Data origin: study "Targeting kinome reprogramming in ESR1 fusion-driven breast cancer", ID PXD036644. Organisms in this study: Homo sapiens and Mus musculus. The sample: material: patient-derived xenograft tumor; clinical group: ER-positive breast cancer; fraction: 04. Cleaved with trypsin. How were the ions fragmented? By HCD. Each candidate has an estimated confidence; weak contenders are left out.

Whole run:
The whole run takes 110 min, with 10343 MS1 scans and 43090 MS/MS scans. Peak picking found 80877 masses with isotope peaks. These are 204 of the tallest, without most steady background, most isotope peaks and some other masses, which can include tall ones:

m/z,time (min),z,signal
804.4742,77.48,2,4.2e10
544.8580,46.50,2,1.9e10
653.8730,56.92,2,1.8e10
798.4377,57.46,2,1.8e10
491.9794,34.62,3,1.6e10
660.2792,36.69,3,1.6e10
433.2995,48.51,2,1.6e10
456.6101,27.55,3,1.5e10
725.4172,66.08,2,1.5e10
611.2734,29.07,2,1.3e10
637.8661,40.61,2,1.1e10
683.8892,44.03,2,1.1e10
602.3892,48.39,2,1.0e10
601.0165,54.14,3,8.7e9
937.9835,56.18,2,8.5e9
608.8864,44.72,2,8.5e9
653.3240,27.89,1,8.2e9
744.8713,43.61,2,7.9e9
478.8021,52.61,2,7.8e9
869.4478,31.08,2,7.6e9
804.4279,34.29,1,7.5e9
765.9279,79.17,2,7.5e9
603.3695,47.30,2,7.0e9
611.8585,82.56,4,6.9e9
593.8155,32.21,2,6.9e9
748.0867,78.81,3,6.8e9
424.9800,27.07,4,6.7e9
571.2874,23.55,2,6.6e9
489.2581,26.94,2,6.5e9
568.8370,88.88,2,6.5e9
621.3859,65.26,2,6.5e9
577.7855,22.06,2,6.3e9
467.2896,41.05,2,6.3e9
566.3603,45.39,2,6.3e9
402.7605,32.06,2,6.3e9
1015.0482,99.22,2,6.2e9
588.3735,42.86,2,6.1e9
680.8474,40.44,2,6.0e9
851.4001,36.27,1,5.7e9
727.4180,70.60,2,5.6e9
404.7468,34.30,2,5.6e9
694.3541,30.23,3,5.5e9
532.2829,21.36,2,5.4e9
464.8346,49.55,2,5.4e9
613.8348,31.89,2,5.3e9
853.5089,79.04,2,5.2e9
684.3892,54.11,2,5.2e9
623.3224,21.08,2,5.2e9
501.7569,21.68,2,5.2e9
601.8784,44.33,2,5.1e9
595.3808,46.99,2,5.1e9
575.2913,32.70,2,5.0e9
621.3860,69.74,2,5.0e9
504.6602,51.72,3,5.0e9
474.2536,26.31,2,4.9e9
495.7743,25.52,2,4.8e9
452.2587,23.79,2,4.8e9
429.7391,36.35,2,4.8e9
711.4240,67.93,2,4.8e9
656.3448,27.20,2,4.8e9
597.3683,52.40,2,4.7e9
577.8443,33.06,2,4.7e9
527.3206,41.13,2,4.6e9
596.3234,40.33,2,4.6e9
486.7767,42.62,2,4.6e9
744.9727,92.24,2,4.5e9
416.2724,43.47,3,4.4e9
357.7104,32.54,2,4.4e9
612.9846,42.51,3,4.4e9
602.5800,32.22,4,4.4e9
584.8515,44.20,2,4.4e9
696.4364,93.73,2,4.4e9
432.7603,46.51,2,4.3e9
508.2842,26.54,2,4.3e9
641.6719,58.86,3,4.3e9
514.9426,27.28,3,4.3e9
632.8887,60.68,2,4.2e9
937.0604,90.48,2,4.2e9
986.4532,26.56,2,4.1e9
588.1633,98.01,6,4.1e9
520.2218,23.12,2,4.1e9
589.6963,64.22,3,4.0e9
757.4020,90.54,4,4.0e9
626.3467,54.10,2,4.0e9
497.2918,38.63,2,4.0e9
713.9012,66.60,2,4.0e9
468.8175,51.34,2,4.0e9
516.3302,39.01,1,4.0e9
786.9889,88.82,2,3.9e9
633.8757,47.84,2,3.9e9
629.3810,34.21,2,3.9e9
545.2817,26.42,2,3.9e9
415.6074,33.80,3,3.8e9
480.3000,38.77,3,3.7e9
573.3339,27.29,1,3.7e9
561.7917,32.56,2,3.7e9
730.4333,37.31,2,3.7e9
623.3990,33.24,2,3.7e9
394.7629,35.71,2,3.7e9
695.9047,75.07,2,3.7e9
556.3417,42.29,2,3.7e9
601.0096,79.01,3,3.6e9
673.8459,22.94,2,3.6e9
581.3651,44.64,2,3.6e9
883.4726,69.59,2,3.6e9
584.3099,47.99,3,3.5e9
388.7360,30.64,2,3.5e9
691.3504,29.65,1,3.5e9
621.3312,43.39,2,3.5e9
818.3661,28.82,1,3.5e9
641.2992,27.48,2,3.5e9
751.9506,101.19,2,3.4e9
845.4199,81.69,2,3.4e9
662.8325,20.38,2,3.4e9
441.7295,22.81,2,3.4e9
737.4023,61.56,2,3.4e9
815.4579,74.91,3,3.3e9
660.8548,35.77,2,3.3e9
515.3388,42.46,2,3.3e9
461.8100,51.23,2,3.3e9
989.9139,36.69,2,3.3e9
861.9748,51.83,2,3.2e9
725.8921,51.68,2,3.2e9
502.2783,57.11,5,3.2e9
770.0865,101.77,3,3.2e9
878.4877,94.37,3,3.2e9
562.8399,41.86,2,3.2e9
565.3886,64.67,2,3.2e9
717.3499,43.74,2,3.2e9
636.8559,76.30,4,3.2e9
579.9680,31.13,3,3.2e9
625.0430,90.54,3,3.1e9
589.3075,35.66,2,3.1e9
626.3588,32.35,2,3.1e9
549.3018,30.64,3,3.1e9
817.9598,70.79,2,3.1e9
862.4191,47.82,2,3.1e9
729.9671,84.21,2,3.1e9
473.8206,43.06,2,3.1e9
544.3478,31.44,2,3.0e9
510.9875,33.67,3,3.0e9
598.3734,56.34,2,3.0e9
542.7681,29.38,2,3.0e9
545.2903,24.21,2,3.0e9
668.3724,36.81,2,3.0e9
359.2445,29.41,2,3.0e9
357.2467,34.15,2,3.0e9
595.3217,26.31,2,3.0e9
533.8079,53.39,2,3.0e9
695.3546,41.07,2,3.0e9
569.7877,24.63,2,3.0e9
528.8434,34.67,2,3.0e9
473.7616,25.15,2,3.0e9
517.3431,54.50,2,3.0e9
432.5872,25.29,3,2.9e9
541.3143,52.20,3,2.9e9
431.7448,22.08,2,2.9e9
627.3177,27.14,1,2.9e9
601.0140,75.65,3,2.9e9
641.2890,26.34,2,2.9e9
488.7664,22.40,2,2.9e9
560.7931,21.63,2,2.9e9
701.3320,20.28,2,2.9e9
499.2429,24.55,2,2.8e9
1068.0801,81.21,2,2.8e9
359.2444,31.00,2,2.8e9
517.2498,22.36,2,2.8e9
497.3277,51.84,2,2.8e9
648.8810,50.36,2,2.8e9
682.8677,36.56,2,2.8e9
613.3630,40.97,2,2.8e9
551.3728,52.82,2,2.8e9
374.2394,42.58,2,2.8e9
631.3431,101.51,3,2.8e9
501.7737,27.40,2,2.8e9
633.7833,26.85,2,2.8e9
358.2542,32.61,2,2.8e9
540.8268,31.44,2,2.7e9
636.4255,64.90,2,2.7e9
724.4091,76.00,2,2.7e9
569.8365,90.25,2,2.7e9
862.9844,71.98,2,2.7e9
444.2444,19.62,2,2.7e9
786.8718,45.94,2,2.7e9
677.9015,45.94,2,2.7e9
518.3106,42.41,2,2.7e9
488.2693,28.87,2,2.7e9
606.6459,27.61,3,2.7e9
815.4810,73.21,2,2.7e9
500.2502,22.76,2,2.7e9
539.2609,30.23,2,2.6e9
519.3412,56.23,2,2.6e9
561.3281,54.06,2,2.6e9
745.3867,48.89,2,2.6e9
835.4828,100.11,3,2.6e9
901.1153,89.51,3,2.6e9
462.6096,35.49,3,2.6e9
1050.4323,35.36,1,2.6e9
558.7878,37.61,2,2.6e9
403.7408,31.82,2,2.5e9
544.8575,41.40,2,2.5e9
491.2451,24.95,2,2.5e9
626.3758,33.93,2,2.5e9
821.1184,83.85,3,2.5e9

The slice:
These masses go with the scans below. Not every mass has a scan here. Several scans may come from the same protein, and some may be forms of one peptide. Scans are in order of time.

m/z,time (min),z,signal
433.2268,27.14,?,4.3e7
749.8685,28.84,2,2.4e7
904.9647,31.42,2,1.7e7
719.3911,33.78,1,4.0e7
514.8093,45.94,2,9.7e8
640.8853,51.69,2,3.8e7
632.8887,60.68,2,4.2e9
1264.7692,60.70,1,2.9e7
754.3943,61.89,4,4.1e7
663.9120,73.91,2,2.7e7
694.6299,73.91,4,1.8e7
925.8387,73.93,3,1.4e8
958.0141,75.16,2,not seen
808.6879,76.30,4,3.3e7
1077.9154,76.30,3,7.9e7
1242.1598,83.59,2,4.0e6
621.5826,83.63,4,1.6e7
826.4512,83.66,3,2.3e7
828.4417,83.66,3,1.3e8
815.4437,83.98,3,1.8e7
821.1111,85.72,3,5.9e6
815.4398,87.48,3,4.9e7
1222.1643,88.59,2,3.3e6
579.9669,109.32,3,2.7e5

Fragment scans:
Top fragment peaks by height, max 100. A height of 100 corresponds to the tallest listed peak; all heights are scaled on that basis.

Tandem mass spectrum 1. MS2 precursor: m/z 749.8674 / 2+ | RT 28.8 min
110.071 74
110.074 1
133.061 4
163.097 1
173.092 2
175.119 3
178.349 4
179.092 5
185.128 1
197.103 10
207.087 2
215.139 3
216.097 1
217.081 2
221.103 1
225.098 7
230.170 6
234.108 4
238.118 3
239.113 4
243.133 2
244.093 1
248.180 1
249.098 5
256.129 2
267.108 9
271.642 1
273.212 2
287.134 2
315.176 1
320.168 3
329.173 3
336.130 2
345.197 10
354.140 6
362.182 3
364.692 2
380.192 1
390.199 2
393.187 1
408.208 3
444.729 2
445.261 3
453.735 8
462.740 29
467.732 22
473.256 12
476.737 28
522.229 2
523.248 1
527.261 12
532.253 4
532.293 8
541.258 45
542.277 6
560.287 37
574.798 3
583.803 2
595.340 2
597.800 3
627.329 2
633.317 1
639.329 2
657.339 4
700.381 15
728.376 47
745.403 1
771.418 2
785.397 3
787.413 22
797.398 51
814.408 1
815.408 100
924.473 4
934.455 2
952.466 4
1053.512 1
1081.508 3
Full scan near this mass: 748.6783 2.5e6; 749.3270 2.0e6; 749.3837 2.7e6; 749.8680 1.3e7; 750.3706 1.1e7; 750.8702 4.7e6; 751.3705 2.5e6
Best hit: (+229.16)-DQSPASHEIATN (0.99)
From: Alpha-1-antitrypsin 1-4 (Serpina1d, Q00897, Mus musculus) (or a close relative)
Assignments: b6 815.408, imm H 110.071, b6-H2O 797.398, b5 728.376, b8++ 541.258, b3 560.287, b7++ 476.737, b7-H2O++ 467.732, a6 787.413, a5 700.381, b2 473.256, b1 345.197, int SH-CO 197.103, int HE 267.108, a3 532.293, int SH 225.098, b3-H2O 542.277, int SHE 354.140, tag ion 230.170, int HE-H2O 249.098, b8-H2O++ 532.253, b7 952.466, int HE-CO 239.113, b4 657.339, y1 133.061, y2 234.108, a7 924.473, a2 445.261, int HEI-H2O 362.182, int SPA-H2O 238.118, int EI-CO 215.139, b9++ 597.800, b8 1081.508, y3-H2O 287.134, int PASHE 522.229, y2-NH3 217.081, b4-H2O 639.329, int SH-H2O 207.087, int SPA 256.129, int AT 173.092, b7-H2O 934.455, int SHE-H2O 336.130, int EI 243.133, y2-H2O 216.097, int IA 185.128, a8 1053.512, int HEI 380.192, b10++ 633.317, int PASH 393.187

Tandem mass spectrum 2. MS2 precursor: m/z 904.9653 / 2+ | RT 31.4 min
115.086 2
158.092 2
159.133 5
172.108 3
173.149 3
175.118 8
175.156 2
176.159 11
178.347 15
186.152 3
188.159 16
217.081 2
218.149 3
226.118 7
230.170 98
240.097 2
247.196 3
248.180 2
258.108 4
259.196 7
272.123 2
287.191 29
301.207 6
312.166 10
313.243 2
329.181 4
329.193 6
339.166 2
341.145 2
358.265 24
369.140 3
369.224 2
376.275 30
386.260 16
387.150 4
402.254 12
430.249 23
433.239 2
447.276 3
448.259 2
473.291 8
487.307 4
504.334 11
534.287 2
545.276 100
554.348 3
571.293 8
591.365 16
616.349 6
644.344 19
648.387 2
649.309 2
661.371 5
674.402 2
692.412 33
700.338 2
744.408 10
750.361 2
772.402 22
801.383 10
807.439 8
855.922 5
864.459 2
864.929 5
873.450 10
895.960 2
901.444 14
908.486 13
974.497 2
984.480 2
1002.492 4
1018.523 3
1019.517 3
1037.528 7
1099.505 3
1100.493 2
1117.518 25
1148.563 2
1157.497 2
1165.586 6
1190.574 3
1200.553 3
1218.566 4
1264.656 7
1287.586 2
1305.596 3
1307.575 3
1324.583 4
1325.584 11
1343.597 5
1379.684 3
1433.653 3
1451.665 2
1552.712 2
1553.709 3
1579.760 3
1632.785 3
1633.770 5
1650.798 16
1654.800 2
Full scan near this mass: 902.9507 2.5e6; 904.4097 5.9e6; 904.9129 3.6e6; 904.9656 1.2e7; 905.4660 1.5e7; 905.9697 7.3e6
Best hit: (+229.16)-AEDVQETDTSQK(+229.16) (0.99)
From: Alpha-1-antitrypsin 1-4 (Serpina1d, Q00897, Mus musculus) (or a close relative)
Assignments: b3 545.276, tag ion 230.170, y4 692.412, y1 376.275, b8 1117.518, y1-H2O 358.265, b2 430.249, b5 772.402, b4 644.344, y3 591.365, b6 901.444, y6 908.486, a2 402.254, y2 504.334, a5 744.408, a6 873.450, y5 807.439, y9 1264.656, y7 1037.528, b1 301.207, a4 616.349, y8 1165.586, y2-NH3 487.307, b7 1002.492, int QE 258.108, b9 1218.566, b10 1305.596, b8-H2O 1099.505, b11 1433.653, a9 1190.574, b9-H2O 1200.553, y7-H2O 1019.517, y10 1379.684, int TD 217.081, int QE-H2O 240.097, a7 974.497, b10-H2O 1287.586, b7-H2O 984.480, y8-NH3 1148.563, parent-H2O++ 895.960, y4-H2O 674.402, b8-NH3 1100.493

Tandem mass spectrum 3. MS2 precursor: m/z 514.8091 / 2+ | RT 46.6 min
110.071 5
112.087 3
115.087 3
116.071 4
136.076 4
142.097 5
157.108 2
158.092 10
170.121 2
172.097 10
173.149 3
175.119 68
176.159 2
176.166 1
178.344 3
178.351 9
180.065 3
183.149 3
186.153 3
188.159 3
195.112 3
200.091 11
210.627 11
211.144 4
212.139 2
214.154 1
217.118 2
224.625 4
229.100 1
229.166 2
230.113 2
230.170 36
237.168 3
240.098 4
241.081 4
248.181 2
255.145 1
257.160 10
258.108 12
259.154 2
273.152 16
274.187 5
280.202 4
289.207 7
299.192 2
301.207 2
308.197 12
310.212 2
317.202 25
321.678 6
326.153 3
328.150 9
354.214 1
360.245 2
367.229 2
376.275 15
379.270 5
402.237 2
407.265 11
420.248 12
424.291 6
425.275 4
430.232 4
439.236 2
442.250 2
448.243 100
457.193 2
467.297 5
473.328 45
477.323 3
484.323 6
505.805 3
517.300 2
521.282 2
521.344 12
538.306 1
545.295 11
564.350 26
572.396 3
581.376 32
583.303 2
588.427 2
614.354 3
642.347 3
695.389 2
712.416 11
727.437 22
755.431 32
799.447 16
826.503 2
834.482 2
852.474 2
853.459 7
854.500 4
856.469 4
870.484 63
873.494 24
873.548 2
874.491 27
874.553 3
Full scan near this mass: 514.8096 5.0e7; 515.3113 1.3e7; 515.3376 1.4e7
Best hit: (+229.16)-SMPPIVR (0.99)
From: Alpha-1-antitrypsin 1-4 (Serpina1d, Q00897, Mus musculus)
Assignments: b2 448.243, y1 175.119, tag ion 230.170, b5 755.431, y5 581.376, y5-NH3 564.350, b1 317.202, a5 727.437, a2 420.248, int PPI 308.197, b3 545.295, y6 712.416, int PPIV 407.265, y1-NH3 158.092, y2-NH3 257.160, a1 289.207, y4 484.323, y2 274.187, y4-NH3 467.297, int PI 211.144, b2-H2O 430.232, b6 854.500, int PI-CO 183.149, b4 642.347, int MPP 326.153, a4 614.354, parent-H2O++ 505.805, imm R-NH3 112.087, int PP 195.112, y6-NH3 695.389, int PIV 310.212, a6 826.503, y1-H2O 157.108, int MPPI 439.236, a3 517.300, int MP 229.100

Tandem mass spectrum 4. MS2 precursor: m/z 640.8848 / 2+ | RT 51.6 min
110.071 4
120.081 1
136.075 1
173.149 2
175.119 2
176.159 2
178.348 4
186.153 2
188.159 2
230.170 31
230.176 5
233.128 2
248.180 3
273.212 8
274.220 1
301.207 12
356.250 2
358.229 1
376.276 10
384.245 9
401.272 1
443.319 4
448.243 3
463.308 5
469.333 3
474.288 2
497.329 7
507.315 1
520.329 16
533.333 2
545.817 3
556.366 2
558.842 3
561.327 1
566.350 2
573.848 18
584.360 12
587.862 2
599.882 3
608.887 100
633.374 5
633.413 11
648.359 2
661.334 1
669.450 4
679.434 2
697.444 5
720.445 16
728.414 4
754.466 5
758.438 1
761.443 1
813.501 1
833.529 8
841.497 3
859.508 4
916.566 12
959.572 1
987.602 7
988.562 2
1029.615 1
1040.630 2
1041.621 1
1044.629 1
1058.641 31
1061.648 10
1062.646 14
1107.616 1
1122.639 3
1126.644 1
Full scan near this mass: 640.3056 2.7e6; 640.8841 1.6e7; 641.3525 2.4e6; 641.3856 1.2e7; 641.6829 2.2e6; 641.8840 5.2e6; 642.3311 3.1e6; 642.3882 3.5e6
Best hit: (+229.16)-AM(+15.99)LSLGSK(+229.16) (0.99)
From: Alpha-1-antitrypsin 1-4 (Serpina1d, Q00897, Mus musculus) (or a close relative)
Assignments: parent-CH4SO++ 608.887, tag ion 230.170, y5 720.445, y3 520.329, b4-CH4SO 584.360, b1 301.207, y7-CH4SO 916.566, y4 633.413, y1 376.276, b2-CH4SO 384.245, a1 273.212, y6 833.529, b3-CH4SO 497.329, b5-CH4SO 697.444, b6-CH4SO 754.466, y2 463.308, b2 448.243, b7-CH4SO 841.497, b4 648.359, a3 533.333, b3 561.327, b5 761.443

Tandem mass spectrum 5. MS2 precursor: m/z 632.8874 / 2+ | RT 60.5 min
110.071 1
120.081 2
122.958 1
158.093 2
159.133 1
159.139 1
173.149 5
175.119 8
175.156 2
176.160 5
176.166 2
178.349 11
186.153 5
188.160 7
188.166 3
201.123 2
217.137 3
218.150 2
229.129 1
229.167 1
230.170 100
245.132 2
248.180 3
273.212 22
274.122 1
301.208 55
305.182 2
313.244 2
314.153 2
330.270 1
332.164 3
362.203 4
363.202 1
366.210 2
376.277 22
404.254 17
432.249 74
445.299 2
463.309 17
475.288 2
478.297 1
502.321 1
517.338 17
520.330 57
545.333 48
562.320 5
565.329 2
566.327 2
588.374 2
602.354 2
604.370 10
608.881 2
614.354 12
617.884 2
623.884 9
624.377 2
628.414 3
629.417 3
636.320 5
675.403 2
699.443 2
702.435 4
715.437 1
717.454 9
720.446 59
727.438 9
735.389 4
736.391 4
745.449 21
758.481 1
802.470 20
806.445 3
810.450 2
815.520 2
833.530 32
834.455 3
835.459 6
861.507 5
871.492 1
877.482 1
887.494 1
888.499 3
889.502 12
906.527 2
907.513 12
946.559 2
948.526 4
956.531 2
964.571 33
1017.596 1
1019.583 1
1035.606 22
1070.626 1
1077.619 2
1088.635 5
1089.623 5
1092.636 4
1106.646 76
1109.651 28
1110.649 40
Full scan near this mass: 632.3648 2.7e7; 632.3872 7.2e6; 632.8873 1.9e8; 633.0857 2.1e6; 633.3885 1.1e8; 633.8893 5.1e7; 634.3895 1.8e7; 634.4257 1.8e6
Relative to scan 4, this peptide measures about 15.99 Da lighter. The peaks in common include scan 4's b1, y1, y2, y3, y5 and y6. Shifted by that mass: scan 4's b2 to 432.249, b3 to 545.333, b5 to 745.449.
Best hit: (+229.16)-AMLSLGSK(+229.16) (0.99)
From: Alpha-1-antitrypsin 1-4 (Serpina1d, Q00897, Mus musculus) (or a close relative)
Assignments: tag ion 230.170, b2 432.249, y5 720.446, y3 520.330, b1 301.208, b3 545.333, y7 964.571, y6 833.530, a1 273.212, y1 376.277, b5 745.449, b6 802.470, a2 404.254, a3 517.338, y2 463.309, b4-H2O 614.354, b7 889.502, b5-H2O 727.438, a5 717.454, parent-H2O++ 623.884, a7 861.507, y5-H2O 702.435, int ML-CO 217.137, int MLS 332.164, parent-NH3++ 624.377, int MLS-H2O 314.153, int LS 201.123, int ML 245.132, y6-H2O 815.520, y7-H2O 946.559, y2-H2O 445.299, b7-H2O 871.492, y3-H2O 502.321

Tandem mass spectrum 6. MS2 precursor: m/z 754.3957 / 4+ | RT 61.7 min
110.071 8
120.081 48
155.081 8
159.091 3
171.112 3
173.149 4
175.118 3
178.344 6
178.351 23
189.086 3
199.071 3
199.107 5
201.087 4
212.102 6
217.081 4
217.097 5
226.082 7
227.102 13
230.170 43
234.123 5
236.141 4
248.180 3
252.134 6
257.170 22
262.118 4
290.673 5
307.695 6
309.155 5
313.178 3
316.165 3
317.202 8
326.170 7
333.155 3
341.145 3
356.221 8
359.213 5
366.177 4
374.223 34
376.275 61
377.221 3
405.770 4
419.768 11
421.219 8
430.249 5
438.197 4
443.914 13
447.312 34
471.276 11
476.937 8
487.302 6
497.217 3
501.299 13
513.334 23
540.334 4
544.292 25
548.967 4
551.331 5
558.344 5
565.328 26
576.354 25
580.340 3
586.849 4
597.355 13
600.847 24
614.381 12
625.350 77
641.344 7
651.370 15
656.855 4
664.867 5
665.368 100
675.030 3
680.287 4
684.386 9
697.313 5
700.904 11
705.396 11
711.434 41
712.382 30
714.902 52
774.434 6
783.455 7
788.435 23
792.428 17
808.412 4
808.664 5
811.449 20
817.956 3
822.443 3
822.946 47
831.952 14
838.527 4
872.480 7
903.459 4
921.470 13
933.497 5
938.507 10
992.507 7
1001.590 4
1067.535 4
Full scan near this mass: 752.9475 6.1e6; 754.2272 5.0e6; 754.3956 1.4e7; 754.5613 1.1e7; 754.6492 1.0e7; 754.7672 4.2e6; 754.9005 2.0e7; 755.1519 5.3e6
Best hit: (+229.16)-K(+229.16)NHYQAEVFSVNFAESEEAK(+229.16) (0.99)
From: Alpha-1-antitrypsin 1-4 (Serpina1d, Q00897, Mus musculus) (or a close relative)
Assignments: b7++ 665.368, y1 376.275, b8++ 714.902, imm F 120.081, b10-H2O++ 822.946, tag ion 230.170, y2 447.312, b5++ 565.328, y3 576.354, b6++ 600.847, b9++ 788.435, y5 792.428, b10++ 831.952, b7+++ 443.914, b4++ 501.299, y6 921.470, y4 705.396, b3++ 419.768, b12++ 938.507, imm H 110.071, b8+++ 476.937, y7 992.507, b11-H2O++ 872.480, y3-H2O 558.344, int NF-CO 234.123, b3 838.527, b7-NH3++ 656.855, int ES 217.081, y6-H2O 903.459, int NF 262.118, int AE 201.087, b4 1001.590, int ES-CO 189.086, b5+++ 377.221, b13+++ 675.030, int NFA 333.155, int ES-H2O 199.071

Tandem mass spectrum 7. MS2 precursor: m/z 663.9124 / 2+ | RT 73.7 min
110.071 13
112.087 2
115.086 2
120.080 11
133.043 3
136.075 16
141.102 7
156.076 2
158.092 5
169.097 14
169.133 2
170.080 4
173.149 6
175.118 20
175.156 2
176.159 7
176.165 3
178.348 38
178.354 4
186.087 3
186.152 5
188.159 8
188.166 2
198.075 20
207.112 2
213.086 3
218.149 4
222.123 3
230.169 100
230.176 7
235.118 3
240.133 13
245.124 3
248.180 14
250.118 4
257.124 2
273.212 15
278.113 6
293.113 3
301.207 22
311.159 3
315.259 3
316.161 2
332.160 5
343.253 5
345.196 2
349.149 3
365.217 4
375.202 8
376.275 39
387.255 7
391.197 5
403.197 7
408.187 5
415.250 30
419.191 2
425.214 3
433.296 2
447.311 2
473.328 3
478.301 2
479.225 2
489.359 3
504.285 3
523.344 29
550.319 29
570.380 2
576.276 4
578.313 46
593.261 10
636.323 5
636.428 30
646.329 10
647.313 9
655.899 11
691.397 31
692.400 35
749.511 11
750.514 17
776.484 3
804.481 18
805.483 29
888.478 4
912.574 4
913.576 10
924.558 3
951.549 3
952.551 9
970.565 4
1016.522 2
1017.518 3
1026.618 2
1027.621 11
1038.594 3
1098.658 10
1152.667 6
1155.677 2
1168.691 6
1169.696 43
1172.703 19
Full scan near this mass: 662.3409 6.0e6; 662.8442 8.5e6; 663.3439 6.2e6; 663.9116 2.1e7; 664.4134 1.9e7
Best hit: (+229.16)-ANYILFK(+229.16) (0.99)
From: Alpha-1-antitrypsin 1-4 (Serpina1d, Q00897, Mus musculus) (or a close relative)
Assignments: tag ion 230.169, b3 578.313, y1 376.275, b4 691.397, y3 636.428, b2 415.250, y2 523.344, a3 550.319, b1 301.207, b5 804.481, imm Y 136.075, a1 273.212, y4 749.511, imm F 120.080, a2 387.255, int NYI 391.197, y5 912.574, a5 776.484, b6 951.549, int NYIL 504.285, y6 1026.618

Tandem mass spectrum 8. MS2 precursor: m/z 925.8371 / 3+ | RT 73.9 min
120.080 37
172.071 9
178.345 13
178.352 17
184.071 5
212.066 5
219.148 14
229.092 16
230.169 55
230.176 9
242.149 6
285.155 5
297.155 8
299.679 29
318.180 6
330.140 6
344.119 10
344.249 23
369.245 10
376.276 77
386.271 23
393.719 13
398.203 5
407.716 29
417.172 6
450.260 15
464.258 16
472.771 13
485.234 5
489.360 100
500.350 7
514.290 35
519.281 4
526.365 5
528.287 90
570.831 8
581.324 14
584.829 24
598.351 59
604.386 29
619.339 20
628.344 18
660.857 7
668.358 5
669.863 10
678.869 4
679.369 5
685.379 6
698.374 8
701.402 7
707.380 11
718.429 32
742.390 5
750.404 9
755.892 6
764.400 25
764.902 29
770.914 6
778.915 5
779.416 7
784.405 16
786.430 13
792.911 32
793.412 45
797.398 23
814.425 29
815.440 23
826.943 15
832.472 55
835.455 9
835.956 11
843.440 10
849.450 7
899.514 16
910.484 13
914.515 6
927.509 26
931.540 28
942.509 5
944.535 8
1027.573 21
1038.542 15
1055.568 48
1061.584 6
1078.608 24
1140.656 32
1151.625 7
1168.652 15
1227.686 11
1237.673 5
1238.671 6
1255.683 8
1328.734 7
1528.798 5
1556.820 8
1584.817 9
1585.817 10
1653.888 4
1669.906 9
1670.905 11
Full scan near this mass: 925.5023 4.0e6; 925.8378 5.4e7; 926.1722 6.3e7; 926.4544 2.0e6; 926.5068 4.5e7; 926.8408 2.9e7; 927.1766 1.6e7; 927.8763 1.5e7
Best hit: (+229.16)-RPDSELQLSTGNGLFVNNDLK(+229.16) (0.99)
From: Alpha-1-antitrypsin 1-4 (Serpina1d, Q00897, Mus musculus) (or a close relative)
Assignments: y2 489.360, b7++ 528.287, y1 376.276, b3 598.351, tag ion 230.169, y5 832.472, b7 1055.568, b13++ M+1 793.412, imm F 120.080, b13++ 792.911, y4 718.429, a8 1140.656, b3++ 299.679, b5++ 407.716, b12++ M+1 764.902, y3 604.386, b5 814.425, y6 931.540, b6 927.509, b12++ 764.400, b8++ 584.829, y7 1078.608, y5-NH3 815.440, b5-NH3 797.398, b1 386.271, a7 1027.573, b9-H2O++ 619.339, b9++ 628.344, a6 899.514, b6++ 464.258, b13-NH3++ 784.405, int NN 229.092, b7-NH3 1038.542, b8 1168.652, b3-NH3 581.324, a5 786.430, b6-NH3 910.484, b11++ 707.380, a9 1227.686, int NND 344.119, b10-H2O++ 669.863, b13 M+1 1585.817, int GN 172.071, b13 1584.817, b11-H2O++ 698.374, b9 1255.683, a13 1556.820, y4-NH3 701.402, b14++ 849.450, b8-NH3 1151.625, y7-NH3 1061.584, int LQ 242.149, b12-NH3++ 755.892, int TGNG 330.140, y6-NH3 914.515, b4 685.379, b9-H2O M+1 1238.671, int GLF 318.180, int NGL 285.155, b4-NH3 668.358, b10++ M+1 679.369, b9-H2O 1237.673, b10++ 678.869, b7-H2O++ 519.281

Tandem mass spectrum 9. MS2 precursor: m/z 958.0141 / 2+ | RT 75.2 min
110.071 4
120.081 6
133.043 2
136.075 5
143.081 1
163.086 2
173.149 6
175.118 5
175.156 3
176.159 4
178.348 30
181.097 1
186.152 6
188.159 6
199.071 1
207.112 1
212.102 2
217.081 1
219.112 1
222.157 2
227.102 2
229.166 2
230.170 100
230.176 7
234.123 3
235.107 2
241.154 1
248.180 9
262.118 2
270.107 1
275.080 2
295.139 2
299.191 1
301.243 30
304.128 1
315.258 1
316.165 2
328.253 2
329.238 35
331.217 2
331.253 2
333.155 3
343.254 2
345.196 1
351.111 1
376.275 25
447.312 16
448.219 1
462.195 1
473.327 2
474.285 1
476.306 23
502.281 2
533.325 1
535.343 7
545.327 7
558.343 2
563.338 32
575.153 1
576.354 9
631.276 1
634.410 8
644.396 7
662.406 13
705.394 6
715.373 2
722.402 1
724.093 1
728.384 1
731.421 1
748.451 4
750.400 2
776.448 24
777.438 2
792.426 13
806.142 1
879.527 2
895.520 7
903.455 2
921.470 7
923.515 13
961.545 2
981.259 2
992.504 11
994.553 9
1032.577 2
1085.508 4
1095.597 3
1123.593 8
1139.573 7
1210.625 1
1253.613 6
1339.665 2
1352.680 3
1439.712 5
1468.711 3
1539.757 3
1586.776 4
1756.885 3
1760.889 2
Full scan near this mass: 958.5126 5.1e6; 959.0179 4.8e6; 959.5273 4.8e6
Against scan 6, this peptide measures about 1099.54 Da lighter. Recurring here: scan 6's y1, y2, y3, y4, y5, y6 and y7.
Best hit: (+229.16)-VFSVNFAESEEAK(+229.16) (0.99)
From: Alpha-1-antitrypsin 1-4 (Serpina1d, Q00897, Mus musculus) (or a close relative)
Assignments: tag ion 230.170, b1 329.238, b3 563.338, a1 301.243, y1 376.275, b5 776.448, b2 476.306, y2 447.312, y5 792.426, b6 923.515, b4 662.406, y7 992.504, y3 576.354, b7 994.553, a4 634.410, b8 1123.593, y6 921.470, a6 895.520, a3 535.343, y8 1139.573, b3-H2O 545.327, b4-H2O 644.396, y9 1253.613, imm F 120.081, y4 705.394, y11 1439.712, a5 748.451, y12 1586.776, a8 1095.597, b11 1468.711, b12 1539.757, y10 1352.680, int NFA 333.155, int NF-CO 234.123, int NF 262.118, y3-H2O 558.343, int FS 235.107, y6-H2O 903.455, b10 1339.665, b9 1210.625, int FA 219.112, int ES 217.081, int FS-CO 207.112, int ES-H2O 199.071, int NFAE 462.195, int FSVN 448.219

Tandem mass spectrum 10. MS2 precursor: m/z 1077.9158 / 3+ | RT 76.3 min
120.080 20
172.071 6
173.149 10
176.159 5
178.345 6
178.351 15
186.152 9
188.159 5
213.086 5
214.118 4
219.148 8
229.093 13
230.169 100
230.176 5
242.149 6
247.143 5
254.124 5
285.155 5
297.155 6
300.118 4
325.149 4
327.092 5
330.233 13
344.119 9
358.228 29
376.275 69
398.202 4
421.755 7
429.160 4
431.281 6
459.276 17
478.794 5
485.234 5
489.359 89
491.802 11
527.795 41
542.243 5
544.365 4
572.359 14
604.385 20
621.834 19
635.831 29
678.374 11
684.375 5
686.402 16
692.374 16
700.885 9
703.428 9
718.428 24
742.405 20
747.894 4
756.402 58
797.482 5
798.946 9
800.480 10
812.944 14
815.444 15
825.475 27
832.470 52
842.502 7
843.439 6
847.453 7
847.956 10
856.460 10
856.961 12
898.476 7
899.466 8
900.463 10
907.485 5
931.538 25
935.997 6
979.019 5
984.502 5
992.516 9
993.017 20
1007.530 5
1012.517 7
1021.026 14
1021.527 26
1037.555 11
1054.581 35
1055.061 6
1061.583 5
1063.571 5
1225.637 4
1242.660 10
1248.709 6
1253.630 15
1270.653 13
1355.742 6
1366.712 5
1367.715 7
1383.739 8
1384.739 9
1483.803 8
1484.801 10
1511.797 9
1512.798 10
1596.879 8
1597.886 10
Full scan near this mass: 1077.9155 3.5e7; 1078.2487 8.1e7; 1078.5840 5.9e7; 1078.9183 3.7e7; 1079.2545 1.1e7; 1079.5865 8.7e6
Compared with scan 8, this peptide measures about 456.24 Da heavier. Recurring here: that scan's y1, y2, y3, y4, y5 and y6. Moved by the same mass, divided by the ion's charge: scan 8's b1 to 842.502 (b5 here), b3 to 1054.581 (b7 here), b3++ to 527.795 (b7++ here), b5 to 1270.653 (b9 here), b5++ to 635.831 (b9++ here).
Best hit: (+229.16)-QTLNRPDSELQLSTGNGLFVNNDLK(+229.16) (0.99)
From: Alpha-1-antitrypsin 1-4 (Serpina1d, Q00897, Mus musculus) (or a close relative)
Assignments: tag ion 230.169, y2 489.359, y1 376.275, b11++ 756.402, y5 832.470, b7++ 527.795, b7 1054.581, b9++ 635.831, b1 358.228, b5-NH3 825.475, b17++ M+1 1021.527, y6 931.538, y4 718.428, y3 604.385, b16++ M+1 993.017, imm F 120.080, b2 459.276, b4 686.402, b10++ 692.374, y5-NH3 815.444, b9-NH3 1253.630, b17++ 1021.026, b3 572.359, b12++ 812.944, int NN 229.093, a1 330.233, b9 1270.653, b13++ M+1 856.961, b7-NH3 1037.555, a11 M+1 1484.801, b11 M+1 1512.798, a9 1242.660, b13-H2O++ M+1 847.956, b13++ 856.460, b16++ 992.516, int NND 344.119, b11 1511.797, b10 M+1 1384.739, int FV-CO 219.148, b10 1383.739, a11 1483.803, b5 842.502, b13-H2O++ 847.453, b10-NH3 M+1 1367.715, b14-NH3++ 898.476, b5++ 421.755, b17-NH3++ 1012.517, int GN 172.071, a10 1355.742, int LQ 242.149, a2 431.281, y9 1248.709, int NGL 285.155, int PDSEL 542.243, int FV 247.143, b10-NH3 1366.712, y7-NH3 1061.583, int PD 213.086, int VN 214.118, b11-NH3++ 747.894, int PDSE 429.160, int PDS 300.118, a3 544.365

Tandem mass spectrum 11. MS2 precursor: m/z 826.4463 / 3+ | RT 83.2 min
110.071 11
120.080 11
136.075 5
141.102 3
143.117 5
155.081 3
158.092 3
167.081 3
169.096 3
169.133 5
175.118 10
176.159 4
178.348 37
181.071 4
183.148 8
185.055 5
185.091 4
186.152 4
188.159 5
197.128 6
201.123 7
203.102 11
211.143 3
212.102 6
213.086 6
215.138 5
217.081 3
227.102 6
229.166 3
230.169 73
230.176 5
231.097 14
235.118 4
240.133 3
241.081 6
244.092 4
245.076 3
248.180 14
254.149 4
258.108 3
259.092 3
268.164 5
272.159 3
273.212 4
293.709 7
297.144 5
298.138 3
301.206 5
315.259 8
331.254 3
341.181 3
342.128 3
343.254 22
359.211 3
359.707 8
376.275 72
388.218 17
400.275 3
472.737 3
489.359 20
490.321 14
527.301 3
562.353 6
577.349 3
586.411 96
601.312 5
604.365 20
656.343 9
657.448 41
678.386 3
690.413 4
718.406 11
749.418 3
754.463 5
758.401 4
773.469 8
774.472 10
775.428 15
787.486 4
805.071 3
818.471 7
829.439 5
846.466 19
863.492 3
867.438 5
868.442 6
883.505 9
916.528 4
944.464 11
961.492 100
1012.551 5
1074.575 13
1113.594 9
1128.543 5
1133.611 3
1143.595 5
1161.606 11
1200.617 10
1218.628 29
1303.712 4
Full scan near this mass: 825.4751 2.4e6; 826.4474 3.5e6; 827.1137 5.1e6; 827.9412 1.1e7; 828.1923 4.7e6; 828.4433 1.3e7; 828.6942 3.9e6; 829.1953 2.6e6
Best hit: not identified

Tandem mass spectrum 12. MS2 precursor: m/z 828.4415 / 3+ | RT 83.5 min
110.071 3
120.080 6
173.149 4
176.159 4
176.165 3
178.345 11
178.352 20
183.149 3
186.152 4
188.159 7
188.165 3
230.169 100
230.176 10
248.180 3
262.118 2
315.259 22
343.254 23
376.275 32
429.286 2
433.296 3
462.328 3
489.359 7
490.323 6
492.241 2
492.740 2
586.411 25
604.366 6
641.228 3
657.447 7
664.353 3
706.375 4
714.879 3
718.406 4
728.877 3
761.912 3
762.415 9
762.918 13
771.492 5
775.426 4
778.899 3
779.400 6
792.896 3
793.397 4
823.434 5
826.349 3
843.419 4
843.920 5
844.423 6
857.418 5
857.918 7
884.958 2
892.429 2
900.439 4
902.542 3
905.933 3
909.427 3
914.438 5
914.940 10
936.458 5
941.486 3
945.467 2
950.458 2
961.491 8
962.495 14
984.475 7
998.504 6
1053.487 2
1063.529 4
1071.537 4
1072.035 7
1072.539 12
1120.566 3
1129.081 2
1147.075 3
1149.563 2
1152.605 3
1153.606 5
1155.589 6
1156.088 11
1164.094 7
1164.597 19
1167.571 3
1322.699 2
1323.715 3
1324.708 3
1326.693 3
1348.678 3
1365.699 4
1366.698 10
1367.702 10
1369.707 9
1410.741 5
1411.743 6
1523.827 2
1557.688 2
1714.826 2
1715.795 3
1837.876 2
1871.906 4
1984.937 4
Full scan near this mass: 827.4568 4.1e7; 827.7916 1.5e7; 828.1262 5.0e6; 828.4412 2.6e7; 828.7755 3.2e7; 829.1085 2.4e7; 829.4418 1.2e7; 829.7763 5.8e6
Best hit: (+229.16)-IFNNGADLSGITEENAPLK(+229.16) + a sodium ion in place of a proton (+21.982 Da) (site open) (0.90)
From: Alpha-1-antitrypsin 1-4 (Serpina1d, Q00897, Mus musculus) (or a close relative)
Assignments: tag ion 230.169, y1 376.275, y3 586.411, b1 343.254, a1 315.259, b7 961.491, y4 657.447, y2 489.359, imm F 120.080, b3 604.366, b2 490.323, y5 771.492, b4 718.406, b5 775.426, a2 462.328, y8 1152.605, y12++ 761.912, y10 1322.699

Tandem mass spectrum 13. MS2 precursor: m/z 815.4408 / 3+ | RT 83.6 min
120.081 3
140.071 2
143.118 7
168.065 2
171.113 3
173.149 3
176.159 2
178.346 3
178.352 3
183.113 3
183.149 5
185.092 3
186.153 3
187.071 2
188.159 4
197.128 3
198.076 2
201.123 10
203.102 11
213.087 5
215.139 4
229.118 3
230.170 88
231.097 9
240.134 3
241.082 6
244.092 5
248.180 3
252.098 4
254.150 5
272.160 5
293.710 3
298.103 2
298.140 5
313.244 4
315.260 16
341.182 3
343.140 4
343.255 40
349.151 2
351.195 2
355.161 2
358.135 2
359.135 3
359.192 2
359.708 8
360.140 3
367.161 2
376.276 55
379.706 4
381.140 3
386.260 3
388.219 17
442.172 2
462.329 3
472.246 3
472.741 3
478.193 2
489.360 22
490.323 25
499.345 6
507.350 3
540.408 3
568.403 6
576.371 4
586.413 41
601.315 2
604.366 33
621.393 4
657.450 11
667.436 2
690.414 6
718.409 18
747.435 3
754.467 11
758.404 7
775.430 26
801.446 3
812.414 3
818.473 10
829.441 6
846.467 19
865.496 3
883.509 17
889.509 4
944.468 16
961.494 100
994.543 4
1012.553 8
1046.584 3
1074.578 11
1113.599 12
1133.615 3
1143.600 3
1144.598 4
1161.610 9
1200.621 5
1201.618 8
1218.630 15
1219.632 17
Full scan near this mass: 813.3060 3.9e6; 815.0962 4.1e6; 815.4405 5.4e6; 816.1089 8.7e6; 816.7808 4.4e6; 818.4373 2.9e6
Compared with scan 12, the neutral mass is about 39.00 Da lighter. Recurring here: scan 12's b3, b4, b5, b7, y1, y2, y3 and y4. Shifted by that mass: that scan's y8 to 1113.599.
Best hit: (+229.16)-IFNNGADLSGITEEN(-17.03)APLK(+229.16) (0.75)
From: Alpha-1-antitrypsin 1-4 (Serpina1d, Q00897, Mus musculus) (or a close relative), if the peptide is right
Assignments: b7 961.494, tag ion 230.170, y1 376.276, y3 586.413, b1 343.255, b3 604.366, b5 775.430, b2 490.323, y2 489.360, b6 846.467, b4 718.409, y6 883.509, b10 M+1 1219.632, b7-NH3 944.468, a1 315.260, b10 1218.630, y8 1113.599, int TE-CO 203.102, y5 754.467, y4 657.450, b8 1074.578, a6 818.473, int LS 201.123, int TE 231.097, b9 1161.610, y7 1012.553, b10-H2O M+1 1201.618, int GI-CO 143.118, b5-NH3 758.404, a4 690.414, y3-H2O 568.403, b6-NH3 829.441, b10-H2O 1200.621, int GAD 244.092, int TE-H2O 213.087, int GIT 272.160, int GIT-H2O 254.150, b9-H2O M+1 1144.598, int IT 215.139, a3 576.371, y7-H2O 994.543, b9-H2O 1143.600, int IT-H2O 197.128, a2 462.329, imm F 120.081, int TEE 360.140, y6-H2O 865.496, int LS-H2O 183.113, a9 1133.615, a8 1046.584, a5 747.435, y3++ 293.710, int GI 171.113, int DL 229.118, int AD 187.071, int NGAD 358.135, int EN(-17.03)A 298.103, int SGIT 359.192

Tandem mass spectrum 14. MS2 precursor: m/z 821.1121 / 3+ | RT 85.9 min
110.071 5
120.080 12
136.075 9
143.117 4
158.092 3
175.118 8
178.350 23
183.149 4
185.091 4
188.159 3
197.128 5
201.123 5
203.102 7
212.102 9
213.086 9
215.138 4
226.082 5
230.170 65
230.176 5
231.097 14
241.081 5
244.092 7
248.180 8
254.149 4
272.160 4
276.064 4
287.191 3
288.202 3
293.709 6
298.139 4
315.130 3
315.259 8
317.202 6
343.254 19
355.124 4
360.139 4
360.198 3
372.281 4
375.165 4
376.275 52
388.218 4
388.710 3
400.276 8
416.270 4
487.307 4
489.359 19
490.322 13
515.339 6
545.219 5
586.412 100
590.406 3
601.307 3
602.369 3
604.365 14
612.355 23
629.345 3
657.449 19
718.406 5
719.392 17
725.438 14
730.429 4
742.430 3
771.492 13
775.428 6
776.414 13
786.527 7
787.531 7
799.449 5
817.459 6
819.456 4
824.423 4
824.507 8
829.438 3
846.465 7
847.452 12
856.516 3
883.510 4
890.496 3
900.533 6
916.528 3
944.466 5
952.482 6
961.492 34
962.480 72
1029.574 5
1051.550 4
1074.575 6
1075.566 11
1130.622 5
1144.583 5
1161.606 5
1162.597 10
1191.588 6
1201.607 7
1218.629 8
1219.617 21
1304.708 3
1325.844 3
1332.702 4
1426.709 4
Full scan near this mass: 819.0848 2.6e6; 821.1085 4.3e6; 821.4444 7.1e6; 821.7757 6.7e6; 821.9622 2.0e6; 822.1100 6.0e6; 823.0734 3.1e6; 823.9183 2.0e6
Against scan 12, this peptide measures about 21.99 Da lighter. The peaks in common include scan 12's b4, b5, b7, y1, y2, y3, y4 and y5. Shifted by that mass: scan 12's y8 to 1130.622.
Best hit: (+229.16)-IFNNGADLSGITEENAPLK(+229.16) (0.99)
From: Alpha-1-antitrypsin 1-4 (Serpina1d, Q00897, Mus musculus) (or a close relative)
Assignments: y3 586.412, tag ion 230.170, y1 376.275, b7 961.492, y4 657.449, y2 489.359, b1 343.254, b3 604.365, int TE 231.097, b2 490.322, y5 771.492, imm F 120.080, int TE-H2O 213.086, b10 1218.629, a1 315.259, b10-NH3 1201.607, b6 846.465, int TE-CO 203.102, int EN 244.092, y3++ 293.709, y6 900.533, b8 1074.575, b5 775.428, b7-NH3 944.466, b4 718.406, b9-NH3 1144.583, y7 1029.574, b9 1161.606, int IT-H2O 197.128, y8 1130.622, int LS 201.123, int EN-H2O 226.082, y6-NH3 883.510, int IT 215.138, int TEE 360.139, int GIT 272.160, int GIT-H2O 254.149, int ENA 315.130, b6-NH3 829.438
Likely also present: (+229.16)-GLPDLVPDPNYVQASTYVQR [z=3] - y1 175.118, b2 400.276, b4 612.355, b5 725.438, y7 824.423, b6 824.507, y8 952.482, y9 1051.550

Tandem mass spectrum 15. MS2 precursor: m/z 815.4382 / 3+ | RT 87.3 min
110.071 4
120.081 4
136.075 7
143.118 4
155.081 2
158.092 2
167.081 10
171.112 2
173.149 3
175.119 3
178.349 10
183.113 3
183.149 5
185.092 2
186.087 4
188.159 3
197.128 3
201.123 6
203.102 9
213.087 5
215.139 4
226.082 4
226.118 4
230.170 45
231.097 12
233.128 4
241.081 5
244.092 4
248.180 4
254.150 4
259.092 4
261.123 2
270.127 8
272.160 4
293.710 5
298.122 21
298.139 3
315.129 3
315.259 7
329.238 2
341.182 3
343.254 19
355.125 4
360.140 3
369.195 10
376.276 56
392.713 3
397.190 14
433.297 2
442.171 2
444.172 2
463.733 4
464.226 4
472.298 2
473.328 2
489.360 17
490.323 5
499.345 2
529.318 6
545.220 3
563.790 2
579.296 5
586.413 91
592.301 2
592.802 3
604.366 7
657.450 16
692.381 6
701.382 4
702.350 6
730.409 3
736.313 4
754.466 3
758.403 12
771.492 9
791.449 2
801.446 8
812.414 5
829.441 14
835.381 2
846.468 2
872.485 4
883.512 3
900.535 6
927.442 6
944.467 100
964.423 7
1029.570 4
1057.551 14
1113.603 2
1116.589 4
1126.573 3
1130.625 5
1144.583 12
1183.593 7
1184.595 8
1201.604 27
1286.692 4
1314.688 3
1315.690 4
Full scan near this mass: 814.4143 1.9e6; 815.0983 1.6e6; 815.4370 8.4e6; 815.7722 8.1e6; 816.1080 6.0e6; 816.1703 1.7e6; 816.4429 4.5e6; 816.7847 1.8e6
Against scan 14, the neutral mass is about 17.02 Da lighter. Shared peaks include scan 14's y2, y3, y3++, y4, y5, y6, y7 and y8. Shifted by that mass: that scan's b4 to 701.382, b5 to 758.403, b6 to 829.441, b7 to 944.467, b8 to 1057.551.
Best hit: (+229.16)-IFNN(-17.03)GADLSGITEENAPLK(+229.16) (0.70)
From: Alpha-1-antitrypsin 1-4 (Serpina1d, Q00897, Mus musculus) (or a close relative), if the peptide is right
Assignments: b7 944.467, y3 586.413, y1 376.276, tag ion 230.170, b10 1201.604, b1 343.254, y2 489.360, y4 657.450, b8 1057.551, b6 829.441, int TE 231.097, b5 758.403, b9 1144.583, y5 771.492, int TE-CO 203.102, a6 801.446, b10-H2O M+1 1184.595, a1 315.259, b10-H2O 1183.593, b3 604.366, b7-NH3 927.442, int LS 201.123, y6 900.535, int EE-H2O 241.081, b2 490.323, b6-NH3 812.414, int TE-H2O 213.087, y8 1130.625, y3++ 293.710, y7 1029.570, int GI-CO 143.118, b11 M+1 1315.690, imm F 120.081, int N(-17.03)GA 226.082, int IT 215.139, int GIT-H2O 254.150, a11 1286.692, a9 1116.589, int EN 244.092, int EE 259.092, b4 701.382, int NA 186.087, int GIT 272.160, b9-H2O 1126.573, y6-NH3 883.512, a5 730.409, int IT-H2O 197.128, int TEE 360.140, b11 1314.688, int ENA 315.129, y5-NH3 754.466, int LS-H2O 183.113, y8-NH3 1113.603, int GI 171.112, int EENA 444.172, int NA-CO 158.092

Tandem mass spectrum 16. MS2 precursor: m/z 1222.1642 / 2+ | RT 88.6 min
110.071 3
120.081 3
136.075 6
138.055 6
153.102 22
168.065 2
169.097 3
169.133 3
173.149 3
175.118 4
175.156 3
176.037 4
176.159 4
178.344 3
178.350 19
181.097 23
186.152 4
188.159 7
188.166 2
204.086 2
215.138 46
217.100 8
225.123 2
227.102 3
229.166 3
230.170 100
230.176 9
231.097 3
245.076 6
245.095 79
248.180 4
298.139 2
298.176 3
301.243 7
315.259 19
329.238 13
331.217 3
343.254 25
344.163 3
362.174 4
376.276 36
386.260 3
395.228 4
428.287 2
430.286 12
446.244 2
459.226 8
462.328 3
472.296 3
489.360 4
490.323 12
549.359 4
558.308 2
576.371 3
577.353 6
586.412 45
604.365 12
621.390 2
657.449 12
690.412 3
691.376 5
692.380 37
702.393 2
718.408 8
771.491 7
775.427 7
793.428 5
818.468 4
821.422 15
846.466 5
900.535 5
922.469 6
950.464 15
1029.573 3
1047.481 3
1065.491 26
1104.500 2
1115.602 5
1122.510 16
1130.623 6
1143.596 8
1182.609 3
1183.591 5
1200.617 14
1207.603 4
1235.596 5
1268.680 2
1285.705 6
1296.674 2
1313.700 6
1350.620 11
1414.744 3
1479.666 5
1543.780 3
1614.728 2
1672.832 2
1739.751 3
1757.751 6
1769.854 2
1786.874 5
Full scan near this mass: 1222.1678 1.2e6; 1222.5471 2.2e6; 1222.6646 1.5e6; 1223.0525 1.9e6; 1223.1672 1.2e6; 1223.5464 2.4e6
Relative to scan 14, the neutral mass is about 18.00 Da lighter. Shared peaks include that scan's y1, y2, y3, y4, y5, y6, y7 and y8. Moved by the same mass: that scan's b9 to 1143.596, b10 to 1200.617.
Best hit: (+229.16)-IFNNGAD(-18.01)LSGITEENAPLK(+229.16) (0.75); alternatively (+229.16)-IFNNGADLS(-18.01)GITEENAPLK(+229.16) (0.15)
From: Alpha-1-antitrypsin 1-4 (Serpina1d, Q00897, Mus musculus) (or a close relative)
Assignments for the leading candidate: tag ion 230.170, y3 586.412, y1 376.276, b1 343.254, a1 315.259, b10 1200.617, b3 604.365, y4 657.449, b2 490.323, b4 718.408, b9 1143.596, y5 771.491, b5 775.427, a11 1285.705, b11 1313.700, y8 1130.623, a9 1115.602, b6 846.466, b15 1786.874, y6 900.535, b10-NH3 1183.591, y2 489.360, a6 818.468, a3 576.371, a4 690.412, b10-H2O 1182.609, imm F 120.081, b12 1414.744, b13 1543.780, a2 462.328, y7 1029.573, b15-NH3 1769.854, b11-NH3 1296.674, b14 1672.832, int D(-18.01)LS 298.139

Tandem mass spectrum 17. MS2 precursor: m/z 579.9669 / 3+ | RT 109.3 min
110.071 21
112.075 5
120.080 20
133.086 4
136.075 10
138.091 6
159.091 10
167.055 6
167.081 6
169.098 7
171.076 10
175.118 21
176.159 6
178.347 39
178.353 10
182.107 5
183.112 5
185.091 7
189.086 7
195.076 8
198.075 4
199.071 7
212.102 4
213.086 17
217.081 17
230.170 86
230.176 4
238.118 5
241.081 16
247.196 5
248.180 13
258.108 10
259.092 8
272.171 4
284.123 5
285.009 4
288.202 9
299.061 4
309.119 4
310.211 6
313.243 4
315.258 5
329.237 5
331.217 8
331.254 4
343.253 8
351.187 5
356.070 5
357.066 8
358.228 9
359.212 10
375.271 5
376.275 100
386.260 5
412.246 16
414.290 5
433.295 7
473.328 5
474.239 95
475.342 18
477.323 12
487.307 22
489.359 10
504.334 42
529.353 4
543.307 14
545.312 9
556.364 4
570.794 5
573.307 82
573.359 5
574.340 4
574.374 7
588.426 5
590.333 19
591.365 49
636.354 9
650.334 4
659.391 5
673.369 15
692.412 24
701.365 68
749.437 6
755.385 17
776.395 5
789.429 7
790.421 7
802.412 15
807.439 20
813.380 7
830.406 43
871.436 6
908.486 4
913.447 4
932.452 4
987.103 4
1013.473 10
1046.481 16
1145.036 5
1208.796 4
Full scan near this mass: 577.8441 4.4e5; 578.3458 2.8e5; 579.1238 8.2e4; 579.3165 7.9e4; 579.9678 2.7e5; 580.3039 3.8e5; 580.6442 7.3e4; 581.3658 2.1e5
Compared with scan 2, the neutral mass is about 71.04 Da lighter. Recurring here: scan 2's y1, y2, y3, y4, y5 and y6. Shifted by that mass: that scan's b2 to 359.212 (b1 here), b3 to 474.239 (b2 here), b4 to 573.307 (b3 here), b5 to 701.365 (b4 here), b6 to 830.406 (b5 here).
Best hit: (+229.16)-EDVQETDTSQK(+229.16) (0.99)
From: Alpha-1-antitrypsin 1-4 (Serpina1d, Q00897, Mus musculus) (or a close relative)
Assignments: y1 376.275, b2 474.239, tag ion 230.170, b3 573.307, b4 701.365, y3 591.365, b5 830.406, y2 504.334, y4 692.412, y2-NH3 487.307, y5 807.439, int TD 217.081, b7 1046.481, a4 673.369, a5 802.412, b1 359.212, int TS-H2O 171.076, int QE 258.108, a3 545.312, a1 331.217, y5-H2O 789.429, int TD-H2O 199.071, int TS 189.086, b5-NH3 813.380, y3-H2O 573.359, b6-H2O 913.447, y3-NH3 574.340, y6 908.486

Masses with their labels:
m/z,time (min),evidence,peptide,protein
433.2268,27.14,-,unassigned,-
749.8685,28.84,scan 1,(+229.16)-DQSPASHEIATN,Serpina1d (or a close relative)
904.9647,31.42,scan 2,(+229.16)-AEDVQETDTSQK(+229.16),Serpina1d (or a close relative)
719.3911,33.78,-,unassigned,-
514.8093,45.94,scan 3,(+229.16)-SMPPIVR,Serpina1d
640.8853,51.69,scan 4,(+229.16)-AM(+15.99)LSLGSK(+229.16),Serpina1d (or a close relative)
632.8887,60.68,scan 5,(+229.16)-AMLSLGSK(+229.16),Serpina1d (or a close relative)
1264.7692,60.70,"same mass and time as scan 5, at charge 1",(+229.16)-AMLSLGSK(+229.16),Serpina1d (or a close relative)
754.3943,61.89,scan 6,(+229.16)-K(+229.16)NHYQAEVFSVNFAESEEAK(+229.16),Serpina1d (or a close relative)
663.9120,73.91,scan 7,(+229.16)-ANYILFK(+229.16),Serpina1d (or a close relative)
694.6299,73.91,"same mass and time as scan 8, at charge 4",(+229.16)-RPDSELQLSTGNGLFVNNDLK(+229.16),Serpina1d (or a close relative)
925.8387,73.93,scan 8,(+229.16)-RPDSELQLSTGNGLFVNNDLK(+229.16),Serpina1d (or a close relative)
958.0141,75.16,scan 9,(+229.16)-VFSVNFAESEEAK(+229.16),Serpina1d (or a close relative)
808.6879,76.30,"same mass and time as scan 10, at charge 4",(+229.16)-QTLNRPDSELQLSTGNGLFVNNDLK(+229.16),Serpina1d (or a close relative)
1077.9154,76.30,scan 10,(+229.16)-QTLNRPDSELQLSTGNGLFVNNDLK(+229.16),Serpina1d (or a close relative)
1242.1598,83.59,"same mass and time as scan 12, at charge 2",(+229.16)-IFNNGADLSGITEENAPLK(+229.16) + a sodium ion in place of a proton (+21.982 Da) (site open),Serpina1d (or a close relative)
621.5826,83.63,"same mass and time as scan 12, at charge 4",(+229.16)-IFNNGADLSGITEENAPLK(+229.16) with a sodium ion in place of a proton (+21.982 Da); the site is not settled,Serpina1d (or a close relative)
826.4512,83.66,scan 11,unassigned,-
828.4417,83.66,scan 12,"(+229.16)-IFNNGADLSGITEENAPLK(+229.16) and a sodium ion in place of a proton (+21.982 Da), position not fixed by the fragments",Serpina1d (or a close relative)
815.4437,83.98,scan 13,(+229.16)-IFNNGADLSGITEEN(-17.03)APLK(+229.16) (uncertain),"Serpina1d (or a close relative), if the peptide is right"
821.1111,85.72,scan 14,(+229.16)-IFNNGADLSGITEENAPLK(+229.16),Serpina1d (or a close relative)
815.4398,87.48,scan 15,(+229.16)-IFNN(-17.03)GADLSGITEENAPLK(+229.16) (uncertain),"Serpina1d (or a close relative), if the peptide is right"
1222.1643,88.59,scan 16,(+229.16)-IFNNGAD(-18.01)LSGITEENAPLK(+229.16) (site uncertain),Serpina1d (or a close relative)
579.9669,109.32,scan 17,(+229.16)-EDVQETDTSQK(+229.16),Serpina1d (or a close relative)

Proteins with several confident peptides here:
- Scans 1, 2, 3, 4, 5, 6, 7, 8, 9, 10, 12, 14, 16 and 17: 11 peptides of Alpha-1-antitrypsin 1-4 (Serpina1d, Q00897, Mus musculus). These scans cover residues 24-47, 80-87, 119-143, 153-172, 203-209, 329-347 and 378-384 of its 413 residues. 10 of the peptides could also come from a close relative. Scans 13 and 15 may belong here too.